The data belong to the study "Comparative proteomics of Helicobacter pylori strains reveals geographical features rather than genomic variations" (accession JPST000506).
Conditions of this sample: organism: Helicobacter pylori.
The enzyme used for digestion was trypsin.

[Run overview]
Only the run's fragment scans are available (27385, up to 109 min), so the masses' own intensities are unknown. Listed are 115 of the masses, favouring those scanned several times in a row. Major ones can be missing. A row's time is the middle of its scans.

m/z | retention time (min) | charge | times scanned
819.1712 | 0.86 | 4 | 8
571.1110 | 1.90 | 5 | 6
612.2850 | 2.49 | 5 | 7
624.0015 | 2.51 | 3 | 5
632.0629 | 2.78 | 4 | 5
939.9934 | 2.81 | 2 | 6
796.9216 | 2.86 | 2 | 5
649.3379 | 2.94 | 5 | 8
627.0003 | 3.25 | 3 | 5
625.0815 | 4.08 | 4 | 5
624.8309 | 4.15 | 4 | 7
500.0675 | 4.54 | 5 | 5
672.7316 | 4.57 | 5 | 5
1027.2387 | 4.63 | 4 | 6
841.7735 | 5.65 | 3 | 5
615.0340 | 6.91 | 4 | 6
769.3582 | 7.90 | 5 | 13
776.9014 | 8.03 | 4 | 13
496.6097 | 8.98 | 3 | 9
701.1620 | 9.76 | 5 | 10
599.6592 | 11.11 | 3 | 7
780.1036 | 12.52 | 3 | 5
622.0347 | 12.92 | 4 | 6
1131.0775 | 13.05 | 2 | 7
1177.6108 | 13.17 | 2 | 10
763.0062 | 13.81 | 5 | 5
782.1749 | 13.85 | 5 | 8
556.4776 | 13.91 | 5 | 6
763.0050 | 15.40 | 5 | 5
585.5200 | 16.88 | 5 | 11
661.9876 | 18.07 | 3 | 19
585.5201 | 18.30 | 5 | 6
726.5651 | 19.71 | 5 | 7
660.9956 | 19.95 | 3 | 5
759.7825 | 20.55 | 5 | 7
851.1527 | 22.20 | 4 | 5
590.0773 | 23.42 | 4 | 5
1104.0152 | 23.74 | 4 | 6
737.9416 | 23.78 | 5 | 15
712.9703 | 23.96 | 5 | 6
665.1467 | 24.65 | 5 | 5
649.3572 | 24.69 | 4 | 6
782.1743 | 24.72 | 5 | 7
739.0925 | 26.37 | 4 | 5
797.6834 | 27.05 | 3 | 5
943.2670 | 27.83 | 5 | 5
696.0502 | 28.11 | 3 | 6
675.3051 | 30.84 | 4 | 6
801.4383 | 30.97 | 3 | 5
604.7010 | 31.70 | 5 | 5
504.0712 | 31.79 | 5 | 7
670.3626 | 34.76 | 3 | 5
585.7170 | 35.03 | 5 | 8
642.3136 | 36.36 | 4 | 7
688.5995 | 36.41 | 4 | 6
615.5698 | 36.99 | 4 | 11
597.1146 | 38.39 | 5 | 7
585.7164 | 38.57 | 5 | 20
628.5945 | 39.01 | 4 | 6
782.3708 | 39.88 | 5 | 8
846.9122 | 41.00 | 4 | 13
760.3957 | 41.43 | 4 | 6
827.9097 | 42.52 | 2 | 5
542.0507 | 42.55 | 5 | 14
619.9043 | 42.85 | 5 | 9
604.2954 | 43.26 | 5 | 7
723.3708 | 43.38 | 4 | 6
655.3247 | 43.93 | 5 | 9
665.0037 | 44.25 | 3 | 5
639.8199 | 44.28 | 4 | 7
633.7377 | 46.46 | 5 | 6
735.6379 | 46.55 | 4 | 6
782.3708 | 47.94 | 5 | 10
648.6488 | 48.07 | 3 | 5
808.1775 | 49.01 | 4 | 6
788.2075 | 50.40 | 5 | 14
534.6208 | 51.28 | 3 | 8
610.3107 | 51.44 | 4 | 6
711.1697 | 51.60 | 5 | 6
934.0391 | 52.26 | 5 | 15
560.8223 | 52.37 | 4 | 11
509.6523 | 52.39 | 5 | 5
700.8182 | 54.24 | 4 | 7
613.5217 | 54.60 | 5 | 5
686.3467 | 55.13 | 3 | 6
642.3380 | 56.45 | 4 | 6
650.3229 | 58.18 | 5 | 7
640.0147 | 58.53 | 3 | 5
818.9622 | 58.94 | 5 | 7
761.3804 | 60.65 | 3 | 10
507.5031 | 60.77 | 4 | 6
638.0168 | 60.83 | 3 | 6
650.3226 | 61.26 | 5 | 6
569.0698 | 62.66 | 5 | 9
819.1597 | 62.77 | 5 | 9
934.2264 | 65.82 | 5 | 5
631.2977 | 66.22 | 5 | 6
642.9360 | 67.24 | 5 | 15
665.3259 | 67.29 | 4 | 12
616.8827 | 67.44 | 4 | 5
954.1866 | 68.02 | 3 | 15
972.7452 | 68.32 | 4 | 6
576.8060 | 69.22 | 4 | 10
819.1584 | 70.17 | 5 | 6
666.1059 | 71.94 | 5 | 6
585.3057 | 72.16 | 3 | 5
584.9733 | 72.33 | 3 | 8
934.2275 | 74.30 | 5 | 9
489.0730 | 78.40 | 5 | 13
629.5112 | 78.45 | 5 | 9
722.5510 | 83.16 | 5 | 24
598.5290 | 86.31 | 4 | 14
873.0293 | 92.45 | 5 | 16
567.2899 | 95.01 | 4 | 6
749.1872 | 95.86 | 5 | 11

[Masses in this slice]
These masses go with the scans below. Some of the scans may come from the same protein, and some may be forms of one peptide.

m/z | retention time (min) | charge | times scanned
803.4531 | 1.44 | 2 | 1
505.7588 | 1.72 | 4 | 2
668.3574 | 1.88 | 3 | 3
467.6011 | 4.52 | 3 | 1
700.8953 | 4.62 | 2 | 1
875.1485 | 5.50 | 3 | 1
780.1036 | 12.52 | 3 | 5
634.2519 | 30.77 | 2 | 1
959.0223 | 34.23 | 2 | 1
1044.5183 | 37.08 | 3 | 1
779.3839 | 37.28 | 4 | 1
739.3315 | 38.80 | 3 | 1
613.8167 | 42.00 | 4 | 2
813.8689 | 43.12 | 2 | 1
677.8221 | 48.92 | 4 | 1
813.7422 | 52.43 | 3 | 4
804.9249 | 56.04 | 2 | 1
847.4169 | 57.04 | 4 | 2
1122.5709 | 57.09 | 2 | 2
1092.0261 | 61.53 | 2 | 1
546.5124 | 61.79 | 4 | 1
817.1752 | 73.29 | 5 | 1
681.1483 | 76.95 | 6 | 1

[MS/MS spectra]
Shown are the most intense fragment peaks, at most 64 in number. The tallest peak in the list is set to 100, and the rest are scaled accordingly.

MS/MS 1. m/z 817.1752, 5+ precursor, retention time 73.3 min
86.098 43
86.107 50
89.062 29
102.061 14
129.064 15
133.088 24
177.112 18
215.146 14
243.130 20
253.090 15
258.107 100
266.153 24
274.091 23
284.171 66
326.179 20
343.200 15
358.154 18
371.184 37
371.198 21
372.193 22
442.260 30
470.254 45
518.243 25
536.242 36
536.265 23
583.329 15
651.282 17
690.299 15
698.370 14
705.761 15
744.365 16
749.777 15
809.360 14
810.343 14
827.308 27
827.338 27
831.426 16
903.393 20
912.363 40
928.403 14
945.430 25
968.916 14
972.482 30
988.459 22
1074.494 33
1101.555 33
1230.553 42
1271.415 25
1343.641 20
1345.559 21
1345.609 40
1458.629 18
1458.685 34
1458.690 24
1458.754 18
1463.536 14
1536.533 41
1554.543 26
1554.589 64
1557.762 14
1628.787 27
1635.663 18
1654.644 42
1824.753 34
Best hit: GAEIVLDGVEYMVLELEDILGIVGSGSC(cam)C(cam)HTNS(fo)HDHK 0.35
Assignments: {"86.098": "imm L/I", "129.064": "b(2)", "258.107": "b(3)", "284.171": "y(2)", "371.198": "b(4)", "470.254": "b(5)", "518.243": "y(4)-H2O", "536.265": "y(4)", "651.282": "y(5)", "698.370": "b(7)", "705.761": "y(11)^2", "903.393": "y(16)-H2O^2", "912.363": "y(16)^2", "1554.589": "y(13)"}

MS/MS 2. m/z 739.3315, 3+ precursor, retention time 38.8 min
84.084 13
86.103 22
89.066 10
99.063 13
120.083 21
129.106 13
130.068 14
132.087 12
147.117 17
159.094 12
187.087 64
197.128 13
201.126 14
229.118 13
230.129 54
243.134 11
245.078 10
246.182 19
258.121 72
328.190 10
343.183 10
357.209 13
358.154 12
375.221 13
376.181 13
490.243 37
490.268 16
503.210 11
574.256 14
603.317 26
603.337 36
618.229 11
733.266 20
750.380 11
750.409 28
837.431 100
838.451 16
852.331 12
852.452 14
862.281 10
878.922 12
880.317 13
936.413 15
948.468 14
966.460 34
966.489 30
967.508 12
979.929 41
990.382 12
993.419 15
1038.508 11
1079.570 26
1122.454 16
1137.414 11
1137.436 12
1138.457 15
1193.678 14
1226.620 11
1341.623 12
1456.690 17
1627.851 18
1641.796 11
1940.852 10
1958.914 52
Best hit: AWSDDGKDDFLESFLDEVK 0.99
Assignments: {"120.083": "imm F", "159.094": "imm W", "229.118": "int LD", "230.129": "a(2)", "243.134": "int LE", "245.078": "int DE", "246.182": "y(2)", "258.121": "b(2)", "357.209": "y(3)-H2O", "375.221": "y(3)", "490.243": "y(4)", "603.337": "y(5)", "750.409": "y(6)", "837.431": "y(7)", "878.922": "y(15)^2", "936.413": "y(16)^2", "948.468": "y(8)-H2O", "966.489": "y(8)", "979.929": "y(17)^2", "990.382": "b(9)", "1079.570": "y(9)", "1137.436": "b(10)", "1226.620": "y(10)", "1456.690": "y(12)", "1641.796": "y(14)", "1940.852": "y(17)-H2O", "1958.914": "y(17)"}

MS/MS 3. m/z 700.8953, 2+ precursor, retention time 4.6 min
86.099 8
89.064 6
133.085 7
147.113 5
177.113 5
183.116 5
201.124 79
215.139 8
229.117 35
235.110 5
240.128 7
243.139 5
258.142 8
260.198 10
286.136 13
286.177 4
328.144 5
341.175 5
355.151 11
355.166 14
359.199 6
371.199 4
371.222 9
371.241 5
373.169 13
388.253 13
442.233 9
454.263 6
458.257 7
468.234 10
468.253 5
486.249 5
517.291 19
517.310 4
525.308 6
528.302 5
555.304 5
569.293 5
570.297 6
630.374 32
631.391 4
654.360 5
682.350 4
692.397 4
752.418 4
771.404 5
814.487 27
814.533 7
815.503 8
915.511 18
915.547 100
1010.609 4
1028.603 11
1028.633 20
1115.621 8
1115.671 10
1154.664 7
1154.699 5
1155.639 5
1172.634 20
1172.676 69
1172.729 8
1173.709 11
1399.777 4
Best hit: DIGSLTLALEQLK 0.99
Assignments: {"147.113": "y(1)", "201.124": "a(2)", "215.139": "int LT", "229.117": "b(2)", "258.142": "a(3)", "260.198": "y(2)", "286.136": "b(3)", "286.177": "int TLA", "355.166": "b(4)-H2O", "371.222": "y(3)-NH3", "373.169": "b(4)", "388.253": "y(3)", "458.257": "a(5)", "468.253": "b(5)-H2O", "486.249": "b(5)", "517.291": "y(4)", "569.293": "b(6)-H2O", "630.374": "y(5)", "692.397": "prec-NH3^2", "771.404": "b(8)", "814.487": "y(7)", "915.547": "y(8)", "1010.609": "y(9)-H2O", "1028.633": "y(9)", "1115.671": "y(10)", "1154.664": "y(11)-H2O", "1155.639": "y(11)-NH3", "1172.676": "y(11)"}

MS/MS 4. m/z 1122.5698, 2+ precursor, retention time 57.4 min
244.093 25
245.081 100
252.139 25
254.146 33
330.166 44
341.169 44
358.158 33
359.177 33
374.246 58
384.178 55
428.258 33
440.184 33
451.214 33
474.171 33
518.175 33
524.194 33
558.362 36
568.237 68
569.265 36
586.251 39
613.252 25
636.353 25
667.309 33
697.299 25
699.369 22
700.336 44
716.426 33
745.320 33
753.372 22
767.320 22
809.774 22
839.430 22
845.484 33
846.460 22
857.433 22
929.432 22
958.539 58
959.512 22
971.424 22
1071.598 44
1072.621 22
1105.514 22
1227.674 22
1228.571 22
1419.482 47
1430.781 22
Best hit: DELSDAIDSNLILEASAINIK 0.90
Assignments: {"245.081": "b(2)", "330.166": "a(3)", "358.158": "b(3)", "374.246": "y(3)", "558.362": "y(5)", "613.252": "b(6)-H2O", "716.426": "y(7)", "845.484": "y(8)", "958.539": "y(9)"}

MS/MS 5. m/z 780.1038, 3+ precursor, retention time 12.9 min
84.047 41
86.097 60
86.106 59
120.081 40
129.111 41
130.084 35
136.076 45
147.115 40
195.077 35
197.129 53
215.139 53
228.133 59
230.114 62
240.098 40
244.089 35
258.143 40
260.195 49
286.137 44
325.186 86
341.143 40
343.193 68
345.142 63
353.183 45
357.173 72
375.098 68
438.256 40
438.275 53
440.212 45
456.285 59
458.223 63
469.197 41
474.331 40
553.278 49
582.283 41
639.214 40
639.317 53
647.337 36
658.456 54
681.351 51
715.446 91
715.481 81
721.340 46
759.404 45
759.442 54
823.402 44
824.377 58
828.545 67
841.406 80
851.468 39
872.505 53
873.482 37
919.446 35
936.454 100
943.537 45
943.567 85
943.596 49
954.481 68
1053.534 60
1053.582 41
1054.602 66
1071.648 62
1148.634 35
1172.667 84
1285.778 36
Best hit: TTLGPNEQLVLTQDLGALTIIK 0.98
Assignments: {"86.097": "imm L/I", "130.084": "y(1)-NH3", "147.115": "y(1)", "260.195": "y(2)", "345.142": "int TQD", "474.331": "y(4)", "658.456": "y(6)", "715.481": "y(7)", "823.402": "b(8)-H2O", "824.377": "b(8)-NH3", "828.545": "y(8)", "841.406": "b(8)", "943.596": "y(9)", "954.481": "b(9)", "1054.602": "y(10)-NH3", "1071.648": "y(10)", "1148.634": "b(11)-H2O", "1172.667": "y(11)", "1285.778": "y(12)"}

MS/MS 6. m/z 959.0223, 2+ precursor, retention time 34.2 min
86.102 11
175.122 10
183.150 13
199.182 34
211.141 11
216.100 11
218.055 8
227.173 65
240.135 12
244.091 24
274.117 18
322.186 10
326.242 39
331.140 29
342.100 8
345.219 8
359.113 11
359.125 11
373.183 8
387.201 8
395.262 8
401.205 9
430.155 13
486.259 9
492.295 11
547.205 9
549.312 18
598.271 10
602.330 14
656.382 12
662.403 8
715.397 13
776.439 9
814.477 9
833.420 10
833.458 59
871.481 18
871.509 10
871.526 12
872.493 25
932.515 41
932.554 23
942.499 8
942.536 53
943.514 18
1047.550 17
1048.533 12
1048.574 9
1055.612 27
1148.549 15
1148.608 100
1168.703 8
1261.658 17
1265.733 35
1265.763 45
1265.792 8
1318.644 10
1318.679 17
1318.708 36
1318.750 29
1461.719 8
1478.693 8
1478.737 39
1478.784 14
Best hit: LLVLC(cam)GITDVGNIGGIFR 0.99
Assignments: {"175.122": "y(1)", "199.182": "a(2)", "227.173": "b(2)", "322.186": "y(2)", "326.242": "b(3)", "331.140": "int LC(cam)G", "492.295": "y(4)", "549.312": "y(5)", "656.382": "b(6)", "662.403": "y(6)", "776.439": "y(7)", "833.458": "y(8)", "932.515": "y(9)", "1047.550": "y(10)", "1148.608": "y(11)", "1318.708": "y(13)", "1461.719": "y(14)-NH3", "1478.737": "y(14)"}

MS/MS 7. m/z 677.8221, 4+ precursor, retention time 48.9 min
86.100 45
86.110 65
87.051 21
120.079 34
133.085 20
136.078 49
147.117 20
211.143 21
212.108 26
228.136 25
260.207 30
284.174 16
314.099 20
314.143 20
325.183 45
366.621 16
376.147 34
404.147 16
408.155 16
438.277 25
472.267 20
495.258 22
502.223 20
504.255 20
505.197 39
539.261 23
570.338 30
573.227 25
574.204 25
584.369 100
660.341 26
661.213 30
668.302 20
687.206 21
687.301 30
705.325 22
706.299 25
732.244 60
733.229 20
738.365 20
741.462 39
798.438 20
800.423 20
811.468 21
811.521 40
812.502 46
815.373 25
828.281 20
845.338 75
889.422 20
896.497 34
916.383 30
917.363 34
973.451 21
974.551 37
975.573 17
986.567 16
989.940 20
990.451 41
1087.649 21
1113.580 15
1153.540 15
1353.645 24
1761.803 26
Best hit: C(cam)PNC(cam)EAIAPYDESLLYNLPDLLK 0.60
Assignments: {"86.100": "imm L/I", "136.078": "imm Y", "147.117": "y(1)", "284.174": "y(5)-H2O^2", "661.213": "b(5)", "732.244": "b(6)", "812.502": "y(7)", "845.338": "b(7)", "916.383": "b(8)", "975.573": "y(8)"}

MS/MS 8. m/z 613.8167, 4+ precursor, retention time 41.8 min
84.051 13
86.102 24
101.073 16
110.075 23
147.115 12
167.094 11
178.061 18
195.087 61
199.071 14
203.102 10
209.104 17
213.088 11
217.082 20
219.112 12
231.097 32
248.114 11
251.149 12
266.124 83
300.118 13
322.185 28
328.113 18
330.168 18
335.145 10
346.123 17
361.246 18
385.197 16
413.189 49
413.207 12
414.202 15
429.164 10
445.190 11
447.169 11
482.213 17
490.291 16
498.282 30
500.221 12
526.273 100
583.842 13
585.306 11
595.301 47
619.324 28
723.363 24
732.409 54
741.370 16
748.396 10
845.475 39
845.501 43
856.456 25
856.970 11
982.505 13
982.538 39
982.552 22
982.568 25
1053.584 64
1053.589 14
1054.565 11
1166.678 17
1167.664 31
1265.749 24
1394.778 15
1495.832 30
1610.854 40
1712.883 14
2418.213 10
Best hit: GHAFLSQTDTEVIAHLLEETLK 0.99
Assignments: {"147.115": "y(1)", "167.094": "a(2)", "195.087": "b(2)", "199.071": "int TD-H2O", "203.102": "int TE-CO", "209.104": "int HA", "213.088": "int TE-H2O", "217.082": "int TD", "219.112": "int AF", "231.097": "int TE", "248.114": "b(3)-H2O", "251.149": "int HL", "266.124": "b(3)", "322.185": "int IAH", "328.113": "int DTE-H2O", "346.123": "int DTE", "361.246": "y(3)", "385.197": "a(4)", "413.189": "b(4)", "445.190": "int DTEV", "447.169": "int TDTE", "490.291": "y(4)", "498.282": "a(5)", "526.273": "b(5)", "583.842": "y(10)^2", "595.301": "b(6)-H2O", "619.324": "y(5)", "723.363": "b(7)-H2O", "732.409": "y(6)", "741.370": "b(7)", "845.501": "y(7)", "856.456": "y(15)^2", "982.552": "y(8)", "1053.589": "y(9)", "1166.678": "y(10)", "1265.749": "y(11)", "1394.778": "y(12)", "1495.832": "y(13)", "1610.854": "y(14)"}

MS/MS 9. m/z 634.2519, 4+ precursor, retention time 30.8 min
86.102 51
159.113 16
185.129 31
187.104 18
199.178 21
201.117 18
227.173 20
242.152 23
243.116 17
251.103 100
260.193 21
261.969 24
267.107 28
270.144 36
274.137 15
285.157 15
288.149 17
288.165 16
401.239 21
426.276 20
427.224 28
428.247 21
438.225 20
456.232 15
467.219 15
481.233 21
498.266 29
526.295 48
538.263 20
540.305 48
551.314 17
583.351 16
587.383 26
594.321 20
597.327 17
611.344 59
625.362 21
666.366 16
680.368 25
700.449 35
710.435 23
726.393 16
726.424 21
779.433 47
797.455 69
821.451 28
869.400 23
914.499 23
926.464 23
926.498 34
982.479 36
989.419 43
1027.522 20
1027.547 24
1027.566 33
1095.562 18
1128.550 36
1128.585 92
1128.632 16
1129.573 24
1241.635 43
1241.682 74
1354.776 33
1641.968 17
Best hit: unidentified

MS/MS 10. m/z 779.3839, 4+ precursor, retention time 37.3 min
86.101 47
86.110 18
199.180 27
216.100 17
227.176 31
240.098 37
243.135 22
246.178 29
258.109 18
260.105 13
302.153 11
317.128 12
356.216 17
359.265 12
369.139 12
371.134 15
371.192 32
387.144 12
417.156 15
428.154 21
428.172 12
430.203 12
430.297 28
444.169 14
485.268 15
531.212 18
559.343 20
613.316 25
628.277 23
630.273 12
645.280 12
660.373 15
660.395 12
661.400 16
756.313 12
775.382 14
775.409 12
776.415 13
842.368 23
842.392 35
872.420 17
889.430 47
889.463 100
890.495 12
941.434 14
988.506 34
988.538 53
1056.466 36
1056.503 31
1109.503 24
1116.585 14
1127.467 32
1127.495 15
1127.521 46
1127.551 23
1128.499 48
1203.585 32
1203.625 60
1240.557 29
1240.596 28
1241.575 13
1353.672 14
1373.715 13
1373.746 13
Best hit: LLEEQGGDVDALIEQMGLSQVNDTEAIVK 0.99
Assignments: {"199.180": "a(2)", "227.176": "b(2)", "240.098": "int EQ-H2O", "243.135": "int LE", "246.178": "y(2)", "258.109": "int EQ", "260.105": "int QM", "302.153": "int MGL", "317.128": "int QMG", "356.216": "b(3)", "359.265": "y(3)", "371.192": "int IEQ", "430.297": "y(4)", "444.169": "int EEQG", "485.268": "b(4)", "559.343": "y(5)", "613.316": "b(5)", "660.395": "y(6)", "775.409": "y(7)", "842.392": "b(8)", "872.420": "y(8)-NH3", "889.463": "y(8)", "988.538": "y(9)", "1056.466": "b(10)", "1109.503": "b(11)-H2O", "1116.585": "y(10)", "1127.521": "b(11)", "1203.625": "y(11)", "1240.596": "b(12)", "1353.672": "b(13)", "1373.715": "y(13)"}

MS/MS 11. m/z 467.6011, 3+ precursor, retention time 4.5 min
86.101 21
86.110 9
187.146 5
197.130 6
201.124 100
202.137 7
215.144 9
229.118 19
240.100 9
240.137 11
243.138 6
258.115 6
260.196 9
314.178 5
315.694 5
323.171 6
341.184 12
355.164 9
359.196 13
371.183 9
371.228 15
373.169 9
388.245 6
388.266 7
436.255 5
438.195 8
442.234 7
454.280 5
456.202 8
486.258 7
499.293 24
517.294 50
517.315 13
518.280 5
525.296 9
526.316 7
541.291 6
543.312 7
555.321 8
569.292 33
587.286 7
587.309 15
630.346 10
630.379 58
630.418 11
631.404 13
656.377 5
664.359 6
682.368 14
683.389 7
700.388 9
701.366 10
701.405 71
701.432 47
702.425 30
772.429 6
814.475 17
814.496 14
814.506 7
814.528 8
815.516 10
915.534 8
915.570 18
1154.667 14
The same neutral mass as scan 3, in a different charge state and at about the same time. Shared peaks include that scan's b(2), b(4), b(5), y(2), y(4), y(5), y(7) and y(8).
Best hit: DIGSLTLALEQLK 0.99
Assignments: {"201.124": "a(2)", "229.118": "b(2)", "260.196": "y(2)", "315.694": "y(5)^2", "355.164": "b(4)-H2O", "371.228": "y(3)-NH3", "373.169": "b(4)", "486.258": "b(5)", "499.293": "y(4)-H2O", "517.294": "y(4)", "569.292": "b(6)-H2O", "587.309": "b(6)", "630.379": "y(5)", "682.368": "b(7)-H2O", "700.388": "b(7)", "701.432": "y(6)", "814.506": "y(7)", "915.534": "y(8)", "1154.667": "y(11)-H2O"}

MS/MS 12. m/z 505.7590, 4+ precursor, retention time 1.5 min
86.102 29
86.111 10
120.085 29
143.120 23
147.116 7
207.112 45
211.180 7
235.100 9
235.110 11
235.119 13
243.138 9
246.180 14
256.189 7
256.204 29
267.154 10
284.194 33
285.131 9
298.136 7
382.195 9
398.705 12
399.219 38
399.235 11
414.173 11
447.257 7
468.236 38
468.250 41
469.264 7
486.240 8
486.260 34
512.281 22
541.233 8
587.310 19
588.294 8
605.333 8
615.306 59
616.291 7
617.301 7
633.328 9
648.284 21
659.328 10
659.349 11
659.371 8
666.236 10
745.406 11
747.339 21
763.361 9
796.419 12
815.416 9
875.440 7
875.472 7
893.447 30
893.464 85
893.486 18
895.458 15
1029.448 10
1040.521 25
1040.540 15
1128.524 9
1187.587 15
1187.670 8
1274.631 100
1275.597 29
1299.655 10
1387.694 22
Best hit: (cam)-ILDSFISFFPHFHEVK 0.70
Assignments: {"143.120": "a(1)", "235.119": "int PH", "246.180": "y(2)", "256.204": "a(2)", "284.194": "b(2)", "398.705": "y(6)^2", "399.219": "b(3)", "414.173": "int FHE", "468.250": "b(4)-H2O", "486.260": "b(4)", "512.281": "y(4)", "615.306": "b(5)-H2O", "633.328": "b(5)", "648.284": "int PHFHE", "659.349": "y(5)", "796.419": "y(6)", "815.416": "b(7)-H2O", "875.440": "y(7)-H2O", "893.464": "y(7)", "1040.540": "y(8)", "1187.587": "y(9)", "1274.631": "y(10)", "1387.694": "y(11)"}

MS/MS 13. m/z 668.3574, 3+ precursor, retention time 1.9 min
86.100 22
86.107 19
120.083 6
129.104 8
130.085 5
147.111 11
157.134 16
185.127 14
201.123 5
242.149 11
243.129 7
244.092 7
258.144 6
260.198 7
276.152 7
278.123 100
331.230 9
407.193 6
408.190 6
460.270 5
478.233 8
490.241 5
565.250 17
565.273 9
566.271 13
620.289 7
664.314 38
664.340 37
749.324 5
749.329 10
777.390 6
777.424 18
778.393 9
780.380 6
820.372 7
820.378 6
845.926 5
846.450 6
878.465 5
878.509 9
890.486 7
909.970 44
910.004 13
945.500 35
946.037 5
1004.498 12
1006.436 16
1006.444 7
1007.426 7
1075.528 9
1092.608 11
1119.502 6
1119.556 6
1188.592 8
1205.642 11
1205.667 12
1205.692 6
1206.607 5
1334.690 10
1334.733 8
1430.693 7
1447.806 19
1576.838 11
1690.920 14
Best hit: IAGANEIEIVDRVYEALK 0.99
Assignments: {"130.085": "y(1)-NH3", "147.111": "y(1)", "157.134": "a(2)", "185.127": "b(2)", "242.149": "b(3)", "260.198": "y(2)", "331.230": "y(3)", "460.270": "y(4)", "780.380": "b(8)-H2O", "878.509": "y(7)", "909.970": "y(16)^2", "945.500": "y(17)^2", "1092.608": "y(9)", "1205.692": "y(10)", "1334.733": "y(11)", "1447.806": "y(12)", "1576.838": "y(13)", "1690.920": "y(14)"}

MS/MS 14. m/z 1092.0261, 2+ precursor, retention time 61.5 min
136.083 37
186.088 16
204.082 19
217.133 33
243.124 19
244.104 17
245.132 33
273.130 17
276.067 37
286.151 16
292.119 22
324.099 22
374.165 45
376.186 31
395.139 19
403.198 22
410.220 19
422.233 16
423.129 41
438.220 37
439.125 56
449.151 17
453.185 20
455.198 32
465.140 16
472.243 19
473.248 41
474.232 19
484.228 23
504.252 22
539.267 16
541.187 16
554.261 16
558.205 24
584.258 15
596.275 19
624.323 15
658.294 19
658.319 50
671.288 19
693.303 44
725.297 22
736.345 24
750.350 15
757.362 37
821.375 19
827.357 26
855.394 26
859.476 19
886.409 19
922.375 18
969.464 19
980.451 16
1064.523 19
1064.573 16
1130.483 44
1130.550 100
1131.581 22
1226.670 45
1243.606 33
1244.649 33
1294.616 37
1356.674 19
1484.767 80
Best hit: YC(cam)DFLGAILPFEVGYYQK 0.90
Assignments: {"324.099": "b(2)", "439.125": "b(3)", "584.258": "y(4)-NH3", "658.319": "y(5)", "886.409": "y(7)", "1130.550": "y(9)", "1243.606": "y(10)", "1484.767": "y(13)"}

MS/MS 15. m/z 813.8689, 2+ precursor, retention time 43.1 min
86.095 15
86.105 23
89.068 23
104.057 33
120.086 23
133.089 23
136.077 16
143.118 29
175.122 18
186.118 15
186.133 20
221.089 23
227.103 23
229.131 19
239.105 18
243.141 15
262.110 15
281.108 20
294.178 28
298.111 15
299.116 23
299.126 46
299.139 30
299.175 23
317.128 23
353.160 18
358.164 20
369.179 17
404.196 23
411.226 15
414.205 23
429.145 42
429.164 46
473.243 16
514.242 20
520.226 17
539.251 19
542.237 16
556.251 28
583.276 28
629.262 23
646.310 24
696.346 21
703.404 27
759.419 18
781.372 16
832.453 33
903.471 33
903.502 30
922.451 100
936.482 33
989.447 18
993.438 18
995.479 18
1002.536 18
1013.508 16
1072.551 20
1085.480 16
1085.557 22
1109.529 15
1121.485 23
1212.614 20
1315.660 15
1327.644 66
Best hit: (pyro)-QWMLYPEISSDFK 0.99
Assignments: {"86.095": "imm L/I", "136.077": "imm Y", "294.178": "y(2)", "298.111": "b(2)", "404.196": "y(7)-H2O^2", "429.164": "b(3)", "514.242": "a(4)", "542.237": "b(4)", "583.276": "y(5)", "696.346": "y(6)", "922.451": "y(8)"}

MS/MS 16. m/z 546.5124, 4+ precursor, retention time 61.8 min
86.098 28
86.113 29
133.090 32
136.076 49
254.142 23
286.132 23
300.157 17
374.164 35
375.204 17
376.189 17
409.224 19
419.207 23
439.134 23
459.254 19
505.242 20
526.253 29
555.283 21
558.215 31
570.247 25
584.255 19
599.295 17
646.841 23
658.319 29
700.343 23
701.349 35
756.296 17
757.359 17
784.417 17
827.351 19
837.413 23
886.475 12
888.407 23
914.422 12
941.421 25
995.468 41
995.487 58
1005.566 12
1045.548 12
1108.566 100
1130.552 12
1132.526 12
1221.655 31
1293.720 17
The same neutral mass as scan 14, in a different charge state and at about the same time. The peaks in common include scan 14's b(3), y(5) and y(9).
Best hit: YC(cam)DFLGAILPFEVGYYQK 0.90
Assignments: {"86.098": "imm L/I", "136.076": "imm Y", "439.134": "b(3)", "658.319": "y(5)", "756.296": "b(6)", "827.351": "b(7)", "1130.552": "y(9)"}

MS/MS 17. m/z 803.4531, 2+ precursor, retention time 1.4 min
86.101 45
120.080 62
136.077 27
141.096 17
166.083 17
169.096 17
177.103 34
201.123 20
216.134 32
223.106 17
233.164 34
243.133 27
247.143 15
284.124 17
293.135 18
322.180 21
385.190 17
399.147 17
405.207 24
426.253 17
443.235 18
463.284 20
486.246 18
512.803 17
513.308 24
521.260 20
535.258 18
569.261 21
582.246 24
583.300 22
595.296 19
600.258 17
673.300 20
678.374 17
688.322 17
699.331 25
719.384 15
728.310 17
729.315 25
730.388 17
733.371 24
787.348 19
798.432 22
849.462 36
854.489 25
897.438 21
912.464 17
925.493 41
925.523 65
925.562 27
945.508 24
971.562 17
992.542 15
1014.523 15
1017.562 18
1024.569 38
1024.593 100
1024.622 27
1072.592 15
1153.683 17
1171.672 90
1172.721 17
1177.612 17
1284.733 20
Best hit: LLSKPESVAVFIVGF 0.90
Assignments: {"120.080": "imm F", "166.083": "y(1)", "223.106": "y(2)", "322.180": "y(3)", "512.803": "b(10)^2", "583.300": "int PESVAV", "854.489": "b(8)", "925.523": "b(9)", "1024.593": "b(10)", "1171.672": "b(11)", "1284.733": "b(12)"}

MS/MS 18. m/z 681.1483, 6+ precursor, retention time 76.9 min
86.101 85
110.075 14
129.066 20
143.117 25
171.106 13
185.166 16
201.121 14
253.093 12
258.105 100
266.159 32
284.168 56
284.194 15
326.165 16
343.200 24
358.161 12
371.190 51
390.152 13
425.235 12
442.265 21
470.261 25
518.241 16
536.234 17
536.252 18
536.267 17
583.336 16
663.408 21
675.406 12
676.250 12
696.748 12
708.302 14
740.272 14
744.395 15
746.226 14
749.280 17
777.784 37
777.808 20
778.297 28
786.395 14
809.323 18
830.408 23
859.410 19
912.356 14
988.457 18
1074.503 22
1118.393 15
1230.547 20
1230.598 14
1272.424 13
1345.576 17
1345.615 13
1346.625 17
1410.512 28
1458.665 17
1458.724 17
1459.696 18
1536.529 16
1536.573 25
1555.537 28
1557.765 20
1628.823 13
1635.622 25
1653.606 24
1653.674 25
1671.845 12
Best hit: GAEIVLDGVEYMVLELEDILGIVGSGSC(cam)C(cam)HTNS(fo)HDHK 0.20; or GAEIVLDGVEYMVLELEDILGIVGSGS(fo)C(cam)C(cam)HTNSHDHK 0.20
The doubt is over which residue is modified.
Assignments for the leading candidate: {"129.066": "b(2)", "258.105": "b(3)", "266.159": "y(2)-H2O", "284.168": "y(2)", "284.194": "int ILG", "371.190": "b(4)", "470.261": "b(5)", "518.241": "y(4)-H2O", "536.252": "y(4)", "583.336": "b(6)", "696.748": "y(11)-H2O^2", "777.784": "y(13)^2", "912.356": "y(16)^2", "1410.512": "y(11)", "1536.573": "y(13)-H2O"}

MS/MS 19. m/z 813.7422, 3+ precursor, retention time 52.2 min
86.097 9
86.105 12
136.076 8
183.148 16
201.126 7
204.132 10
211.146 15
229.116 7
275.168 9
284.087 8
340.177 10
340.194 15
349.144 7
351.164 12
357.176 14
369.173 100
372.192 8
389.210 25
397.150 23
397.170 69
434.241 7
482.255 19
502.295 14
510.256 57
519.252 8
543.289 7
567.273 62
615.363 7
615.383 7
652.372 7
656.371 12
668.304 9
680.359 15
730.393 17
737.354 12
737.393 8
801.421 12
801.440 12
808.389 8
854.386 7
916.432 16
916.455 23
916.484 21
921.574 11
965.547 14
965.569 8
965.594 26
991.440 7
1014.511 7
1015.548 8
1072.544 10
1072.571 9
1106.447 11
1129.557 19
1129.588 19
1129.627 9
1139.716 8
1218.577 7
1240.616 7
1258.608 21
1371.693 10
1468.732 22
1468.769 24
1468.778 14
Best hit: MLNLAHQVGQTINPENLTGNFK 0.40; or MLNLAHQVGQTLNPENLTGNFK 0.20; or TPPTTHQKPKTHATTNAHTNQK 0.05
Assignments for the leading candidate: {"86.097": "imm L/I", "340.194": "y(6)^2", "510.256": "y(9)^2", "543.289": "b(5)", "567.273": "y(10)^2", "680.359": "b(6)", "808.389": "b(7)"}

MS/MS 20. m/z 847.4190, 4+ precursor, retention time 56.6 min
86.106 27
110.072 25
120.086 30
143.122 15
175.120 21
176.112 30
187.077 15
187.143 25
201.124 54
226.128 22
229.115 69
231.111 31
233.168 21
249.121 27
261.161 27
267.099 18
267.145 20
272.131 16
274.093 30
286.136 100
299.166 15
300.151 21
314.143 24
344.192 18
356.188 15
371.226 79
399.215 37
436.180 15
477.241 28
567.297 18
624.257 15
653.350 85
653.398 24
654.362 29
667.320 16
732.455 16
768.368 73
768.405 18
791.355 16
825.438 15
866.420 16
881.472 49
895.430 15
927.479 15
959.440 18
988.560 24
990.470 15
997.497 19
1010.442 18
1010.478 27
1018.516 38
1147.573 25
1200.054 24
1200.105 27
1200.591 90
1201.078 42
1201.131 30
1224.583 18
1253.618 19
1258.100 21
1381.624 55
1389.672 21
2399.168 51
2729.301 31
Best hit: VEGIIFTLDPMGNPIREDLEEHIDYLTTR 0.90
Assignments: {"110.072": "imm H", "175.120": "y(1)", "201.124": "a(2)", "229.115": "b(2)", "286.136": "b(3)", "653.350": "y(5)", "881.472": "y(7)", "895.430": "y(14)^2", "1018.516": "y(8)", "1147.573": "y(9)", "1200.105": "y(20)^2", "1253.618": "b(22)^2", "2399.168": "y(20)"}

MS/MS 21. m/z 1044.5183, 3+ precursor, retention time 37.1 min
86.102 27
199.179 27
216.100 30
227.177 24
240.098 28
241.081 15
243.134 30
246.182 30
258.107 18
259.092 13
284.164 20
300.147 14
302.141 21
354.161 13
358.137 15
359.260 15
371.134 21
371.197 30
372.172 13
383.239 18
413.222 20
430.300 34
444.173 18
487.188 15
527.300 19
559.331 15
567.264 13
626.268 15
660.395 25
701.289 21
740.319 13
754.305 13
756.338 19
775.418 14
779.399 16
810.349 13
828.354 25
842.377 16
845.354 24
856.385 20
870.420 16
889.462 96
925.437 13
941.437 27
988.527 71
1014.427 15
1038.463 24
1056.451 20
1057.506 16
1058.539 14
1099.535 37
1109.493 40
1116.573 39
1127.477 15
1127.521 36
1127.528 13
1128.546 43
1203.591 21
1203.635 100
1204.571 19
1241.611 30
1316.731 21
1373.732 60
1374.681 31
Best hit: LLEEQGGDVDALIEQM(ox)GLSQVNDTEAIVK at M+1 0.80; or LLEEQGGDVDALIEKM(ox)GLSQVNDTEAIVK at M+1 0.10
The evidence is split between these peptides.
Assignments for the leading candidate: {"199.179": "a(2)", "216.100": "int SQ", "227.177": "b(2)", "240.098": "int EQ-H2O", "241.081": "int EE-H2O", "243.134": "int LE", "246.182": "y(2)", "258.107": "int EQ", "259.092": "int EE", "358.137": "int QGGD", "359.260": "y(3)", "430.300": "y(4)", "444.173": "int EEQG", "660.395": "y(6)", "775.418": "y(7)", "842.377": "b(8)", "889.462": "y(8)", "988.527": "y(9)", "1038.463": "b(10)-H2O", "1109.493": "b(11)-H2O", "1116.573": "y(10)", "1127.521": "b(11)", "1203.635": "y(11)", "1316.731": "y(12)", "1373.732": "y(13)"}

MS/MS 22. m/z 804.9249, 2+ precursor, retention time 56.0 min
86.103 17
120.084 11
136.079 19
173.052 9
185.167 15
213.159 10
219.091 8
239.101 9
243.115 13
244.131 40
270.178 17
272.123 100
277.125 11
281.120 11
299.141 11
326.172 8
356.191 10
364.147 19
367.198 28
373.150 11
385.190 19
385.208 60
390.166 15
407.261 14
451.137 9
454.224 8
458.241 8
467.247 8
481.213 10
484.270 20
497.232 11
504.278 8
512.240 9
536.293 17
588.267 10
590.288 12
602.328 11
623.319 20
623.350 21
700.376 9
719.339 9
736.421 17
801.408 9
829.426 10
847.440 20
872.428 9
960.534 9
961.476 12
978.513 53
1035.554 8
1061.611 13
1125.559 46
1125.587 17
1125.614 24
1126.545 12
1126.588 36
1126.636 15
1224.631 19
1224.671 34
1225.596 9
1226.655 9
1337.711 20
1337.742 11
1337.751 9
Best hit: DGVLVFNQISEFLK 0.99
Assignments: {"120.084": "imm F", "213.159": "int VL", "244.131": "a(3)", "270.178": "int GVL", "272.123": "b(3)", "356.191": "int NQI", "364.147": "int SEF", "367.198": "b(4)-H2O", "385.208": "b(4)", "407.261": "y(3)", "484.270": "b(5)", "623.350": "y(5)", "736.421": "y(6)", "847.440": "y(7)-NH3", "960.534": "y(8)-H2O", "978.513": "y(8)", "1125.587": "y(9)", "1224.671": "y(10)", "1337.742": "y(11)"}

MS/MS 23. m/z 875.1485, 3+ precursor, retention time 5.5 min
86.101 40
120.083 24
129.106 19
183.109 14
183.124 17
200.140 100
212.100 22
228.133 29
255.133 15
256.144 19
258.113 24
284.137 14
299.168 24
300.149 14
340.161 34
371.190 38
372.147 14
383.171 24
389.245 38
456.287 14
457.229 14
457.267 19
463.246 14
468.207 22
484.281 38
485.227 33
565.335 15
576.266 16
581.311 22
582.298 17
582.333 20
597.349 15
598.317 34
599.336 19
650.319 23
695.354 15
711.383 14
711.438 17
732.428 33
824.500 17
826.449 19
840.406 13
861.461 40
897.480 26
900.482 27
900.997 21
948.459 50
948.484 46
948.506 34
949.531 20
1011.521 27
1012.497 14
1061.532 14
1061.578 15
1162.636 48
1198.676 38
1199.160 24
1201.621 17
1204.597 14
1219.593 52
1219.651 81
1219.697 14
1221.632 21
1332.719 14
Best hit: NIAN(deam)AILIKPNQIGTISETLETIR 0.95
Assignments: {"200.140": "a(2)", "212.100": "int PN", "228.133": "b(2)", "299.168": "b(3)", "340.161": "int PNQ", "371.190": "int IAN(deam)A", "389.245": "y(3)", "468.207": "b(5)-NH3", "485.227": "b(5)", "582.333": "b(11)^2", "598.317": "b(6)", "732.428": "y(6)", "824.500": "b(8)", "861.461": "y(7)", "900.482": "y(16)^2", "948.506": "y(8)", "1061.578": "y(9)", "1162.636": "y(10)", "1198.676": "y(22)^2", "1201.621": "y(11)-H2O", "1219.651": "y(11)", "1332.719": "y(12)"}

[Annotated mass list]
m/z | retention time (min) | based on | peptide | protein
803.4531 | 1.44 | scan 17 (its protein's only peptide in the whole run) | LLSKPESVAVFIVGF | HaeIII family restriction endonuclease (A0ABD7CDD4) (rests on one peptide)
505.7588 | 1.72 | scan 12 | (cam)-ILDSFISFFPHFHEVK (uncertain) | speE, if the peptide is right
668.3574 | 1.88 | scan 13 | IAGANEIEIVDRVYEALK | hefC
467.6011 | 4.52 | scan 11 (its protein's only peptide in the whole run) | DIGSLTLALEQLK | xseA (rests on one peptide)
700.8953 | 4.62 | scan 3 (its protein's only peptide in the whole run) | DIGSLTLALEQLK | xseA (rests on one peptide)
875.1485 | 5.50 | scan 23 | NIAN(deam)AILIKPNQIGTISETLETIR | a variant or close relative of eno
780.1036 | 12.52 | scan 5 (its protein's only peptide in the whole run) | TTLGPNEQLVLTQDLGALTIIK | yidC (rests on one peptide)
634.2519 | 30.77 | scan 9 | unassigned | -
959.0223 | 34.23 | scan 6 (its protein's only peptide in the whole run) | LLVLC(cam)GITDVGNIGGIFR | 23S rRNA (Guanosine(2251)-2'-O)-methyltransferase RlmB (A0AB73QH86) (rests on one peptide)
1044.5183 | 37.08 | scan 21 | LLEEQGGDVDALIEQM(ox)GLSQVNDTEAIVK at M+1 (uncertain) | gatB, if the peptide is right
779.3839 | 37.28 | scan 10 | LLEEQGGDVDALIEQMGLSQVNDTEAIVK | gatB
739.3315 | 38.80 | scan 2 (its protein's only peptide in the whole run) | AWSDDGKDDFLESFLDEVK | Uncharacterized protein (A0A1Q9JCB1) (rests on one peptide)
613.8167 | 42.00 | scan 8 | GHAFLSQTDTEVIAHLLEETLK | glmS
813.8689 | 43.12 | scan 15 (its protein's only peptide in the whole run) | (pyro)-QWMLYPEISSDFK | Phosphatase PAP2 family protein (A0A4Y4XBN7) (rests on one peptide)
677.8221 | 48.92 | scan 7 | C(cam)PNC(cam)EAIAPYDESLLYNLPDLLK (uncertain) | Phosphoethanolamine--lipid A transferase EptA (A0A4Y4WTB8), if the peptide is right
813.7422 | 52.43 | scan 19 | MLNLAHQVGQTINPENLTGNFK (only a guess) | a variant or close relative of babB, if the peptide is right
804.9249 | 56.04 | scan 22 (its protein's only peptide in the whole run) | DGVLVFNQISEFLK | site-specific DNA-methyltransferase (adenine-specific) (A0AB74KKR0) (rests on one peptide)
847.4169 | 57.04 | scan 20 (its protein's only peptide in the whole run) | VEGIIFTLDPMGNPIREDLEEHIDYLTTR | Helicase (A0A2A6TV99) (rests on one peptide)
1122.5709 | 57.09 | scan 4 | DELSDAIDSNLILEASAINIK | DUF342 domain-containing protein (A0A7K1P1X4)
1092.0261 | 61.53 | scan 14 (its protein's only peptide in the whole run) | YC(cam)DFLGAILPFEVGYYQK | lpxB (rests on one peptide)
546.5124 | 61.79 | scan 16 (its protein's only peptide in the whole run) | YC(cam)DFLGAILPFEVGYYQK | lpxB (rests on one peptide)
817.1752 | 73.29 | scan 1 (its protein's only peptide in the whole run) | GAEIVLDGVEYMVLELEDILGIVGSGSC(cam)C(cam)HTNS(fo)HDHK (only a guess) | a variant or close relative of groES, if the peptide is right (rests on one peptide)
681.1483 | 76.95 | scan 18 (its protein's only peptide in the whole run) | GAEIVLDGVEYMVLELEDILGIVGSGSC(cam)C(cam)HTNS(fo)HDHK (only a guess) | a variant or close relative of groES, if the peptide is right (rests on one peptide)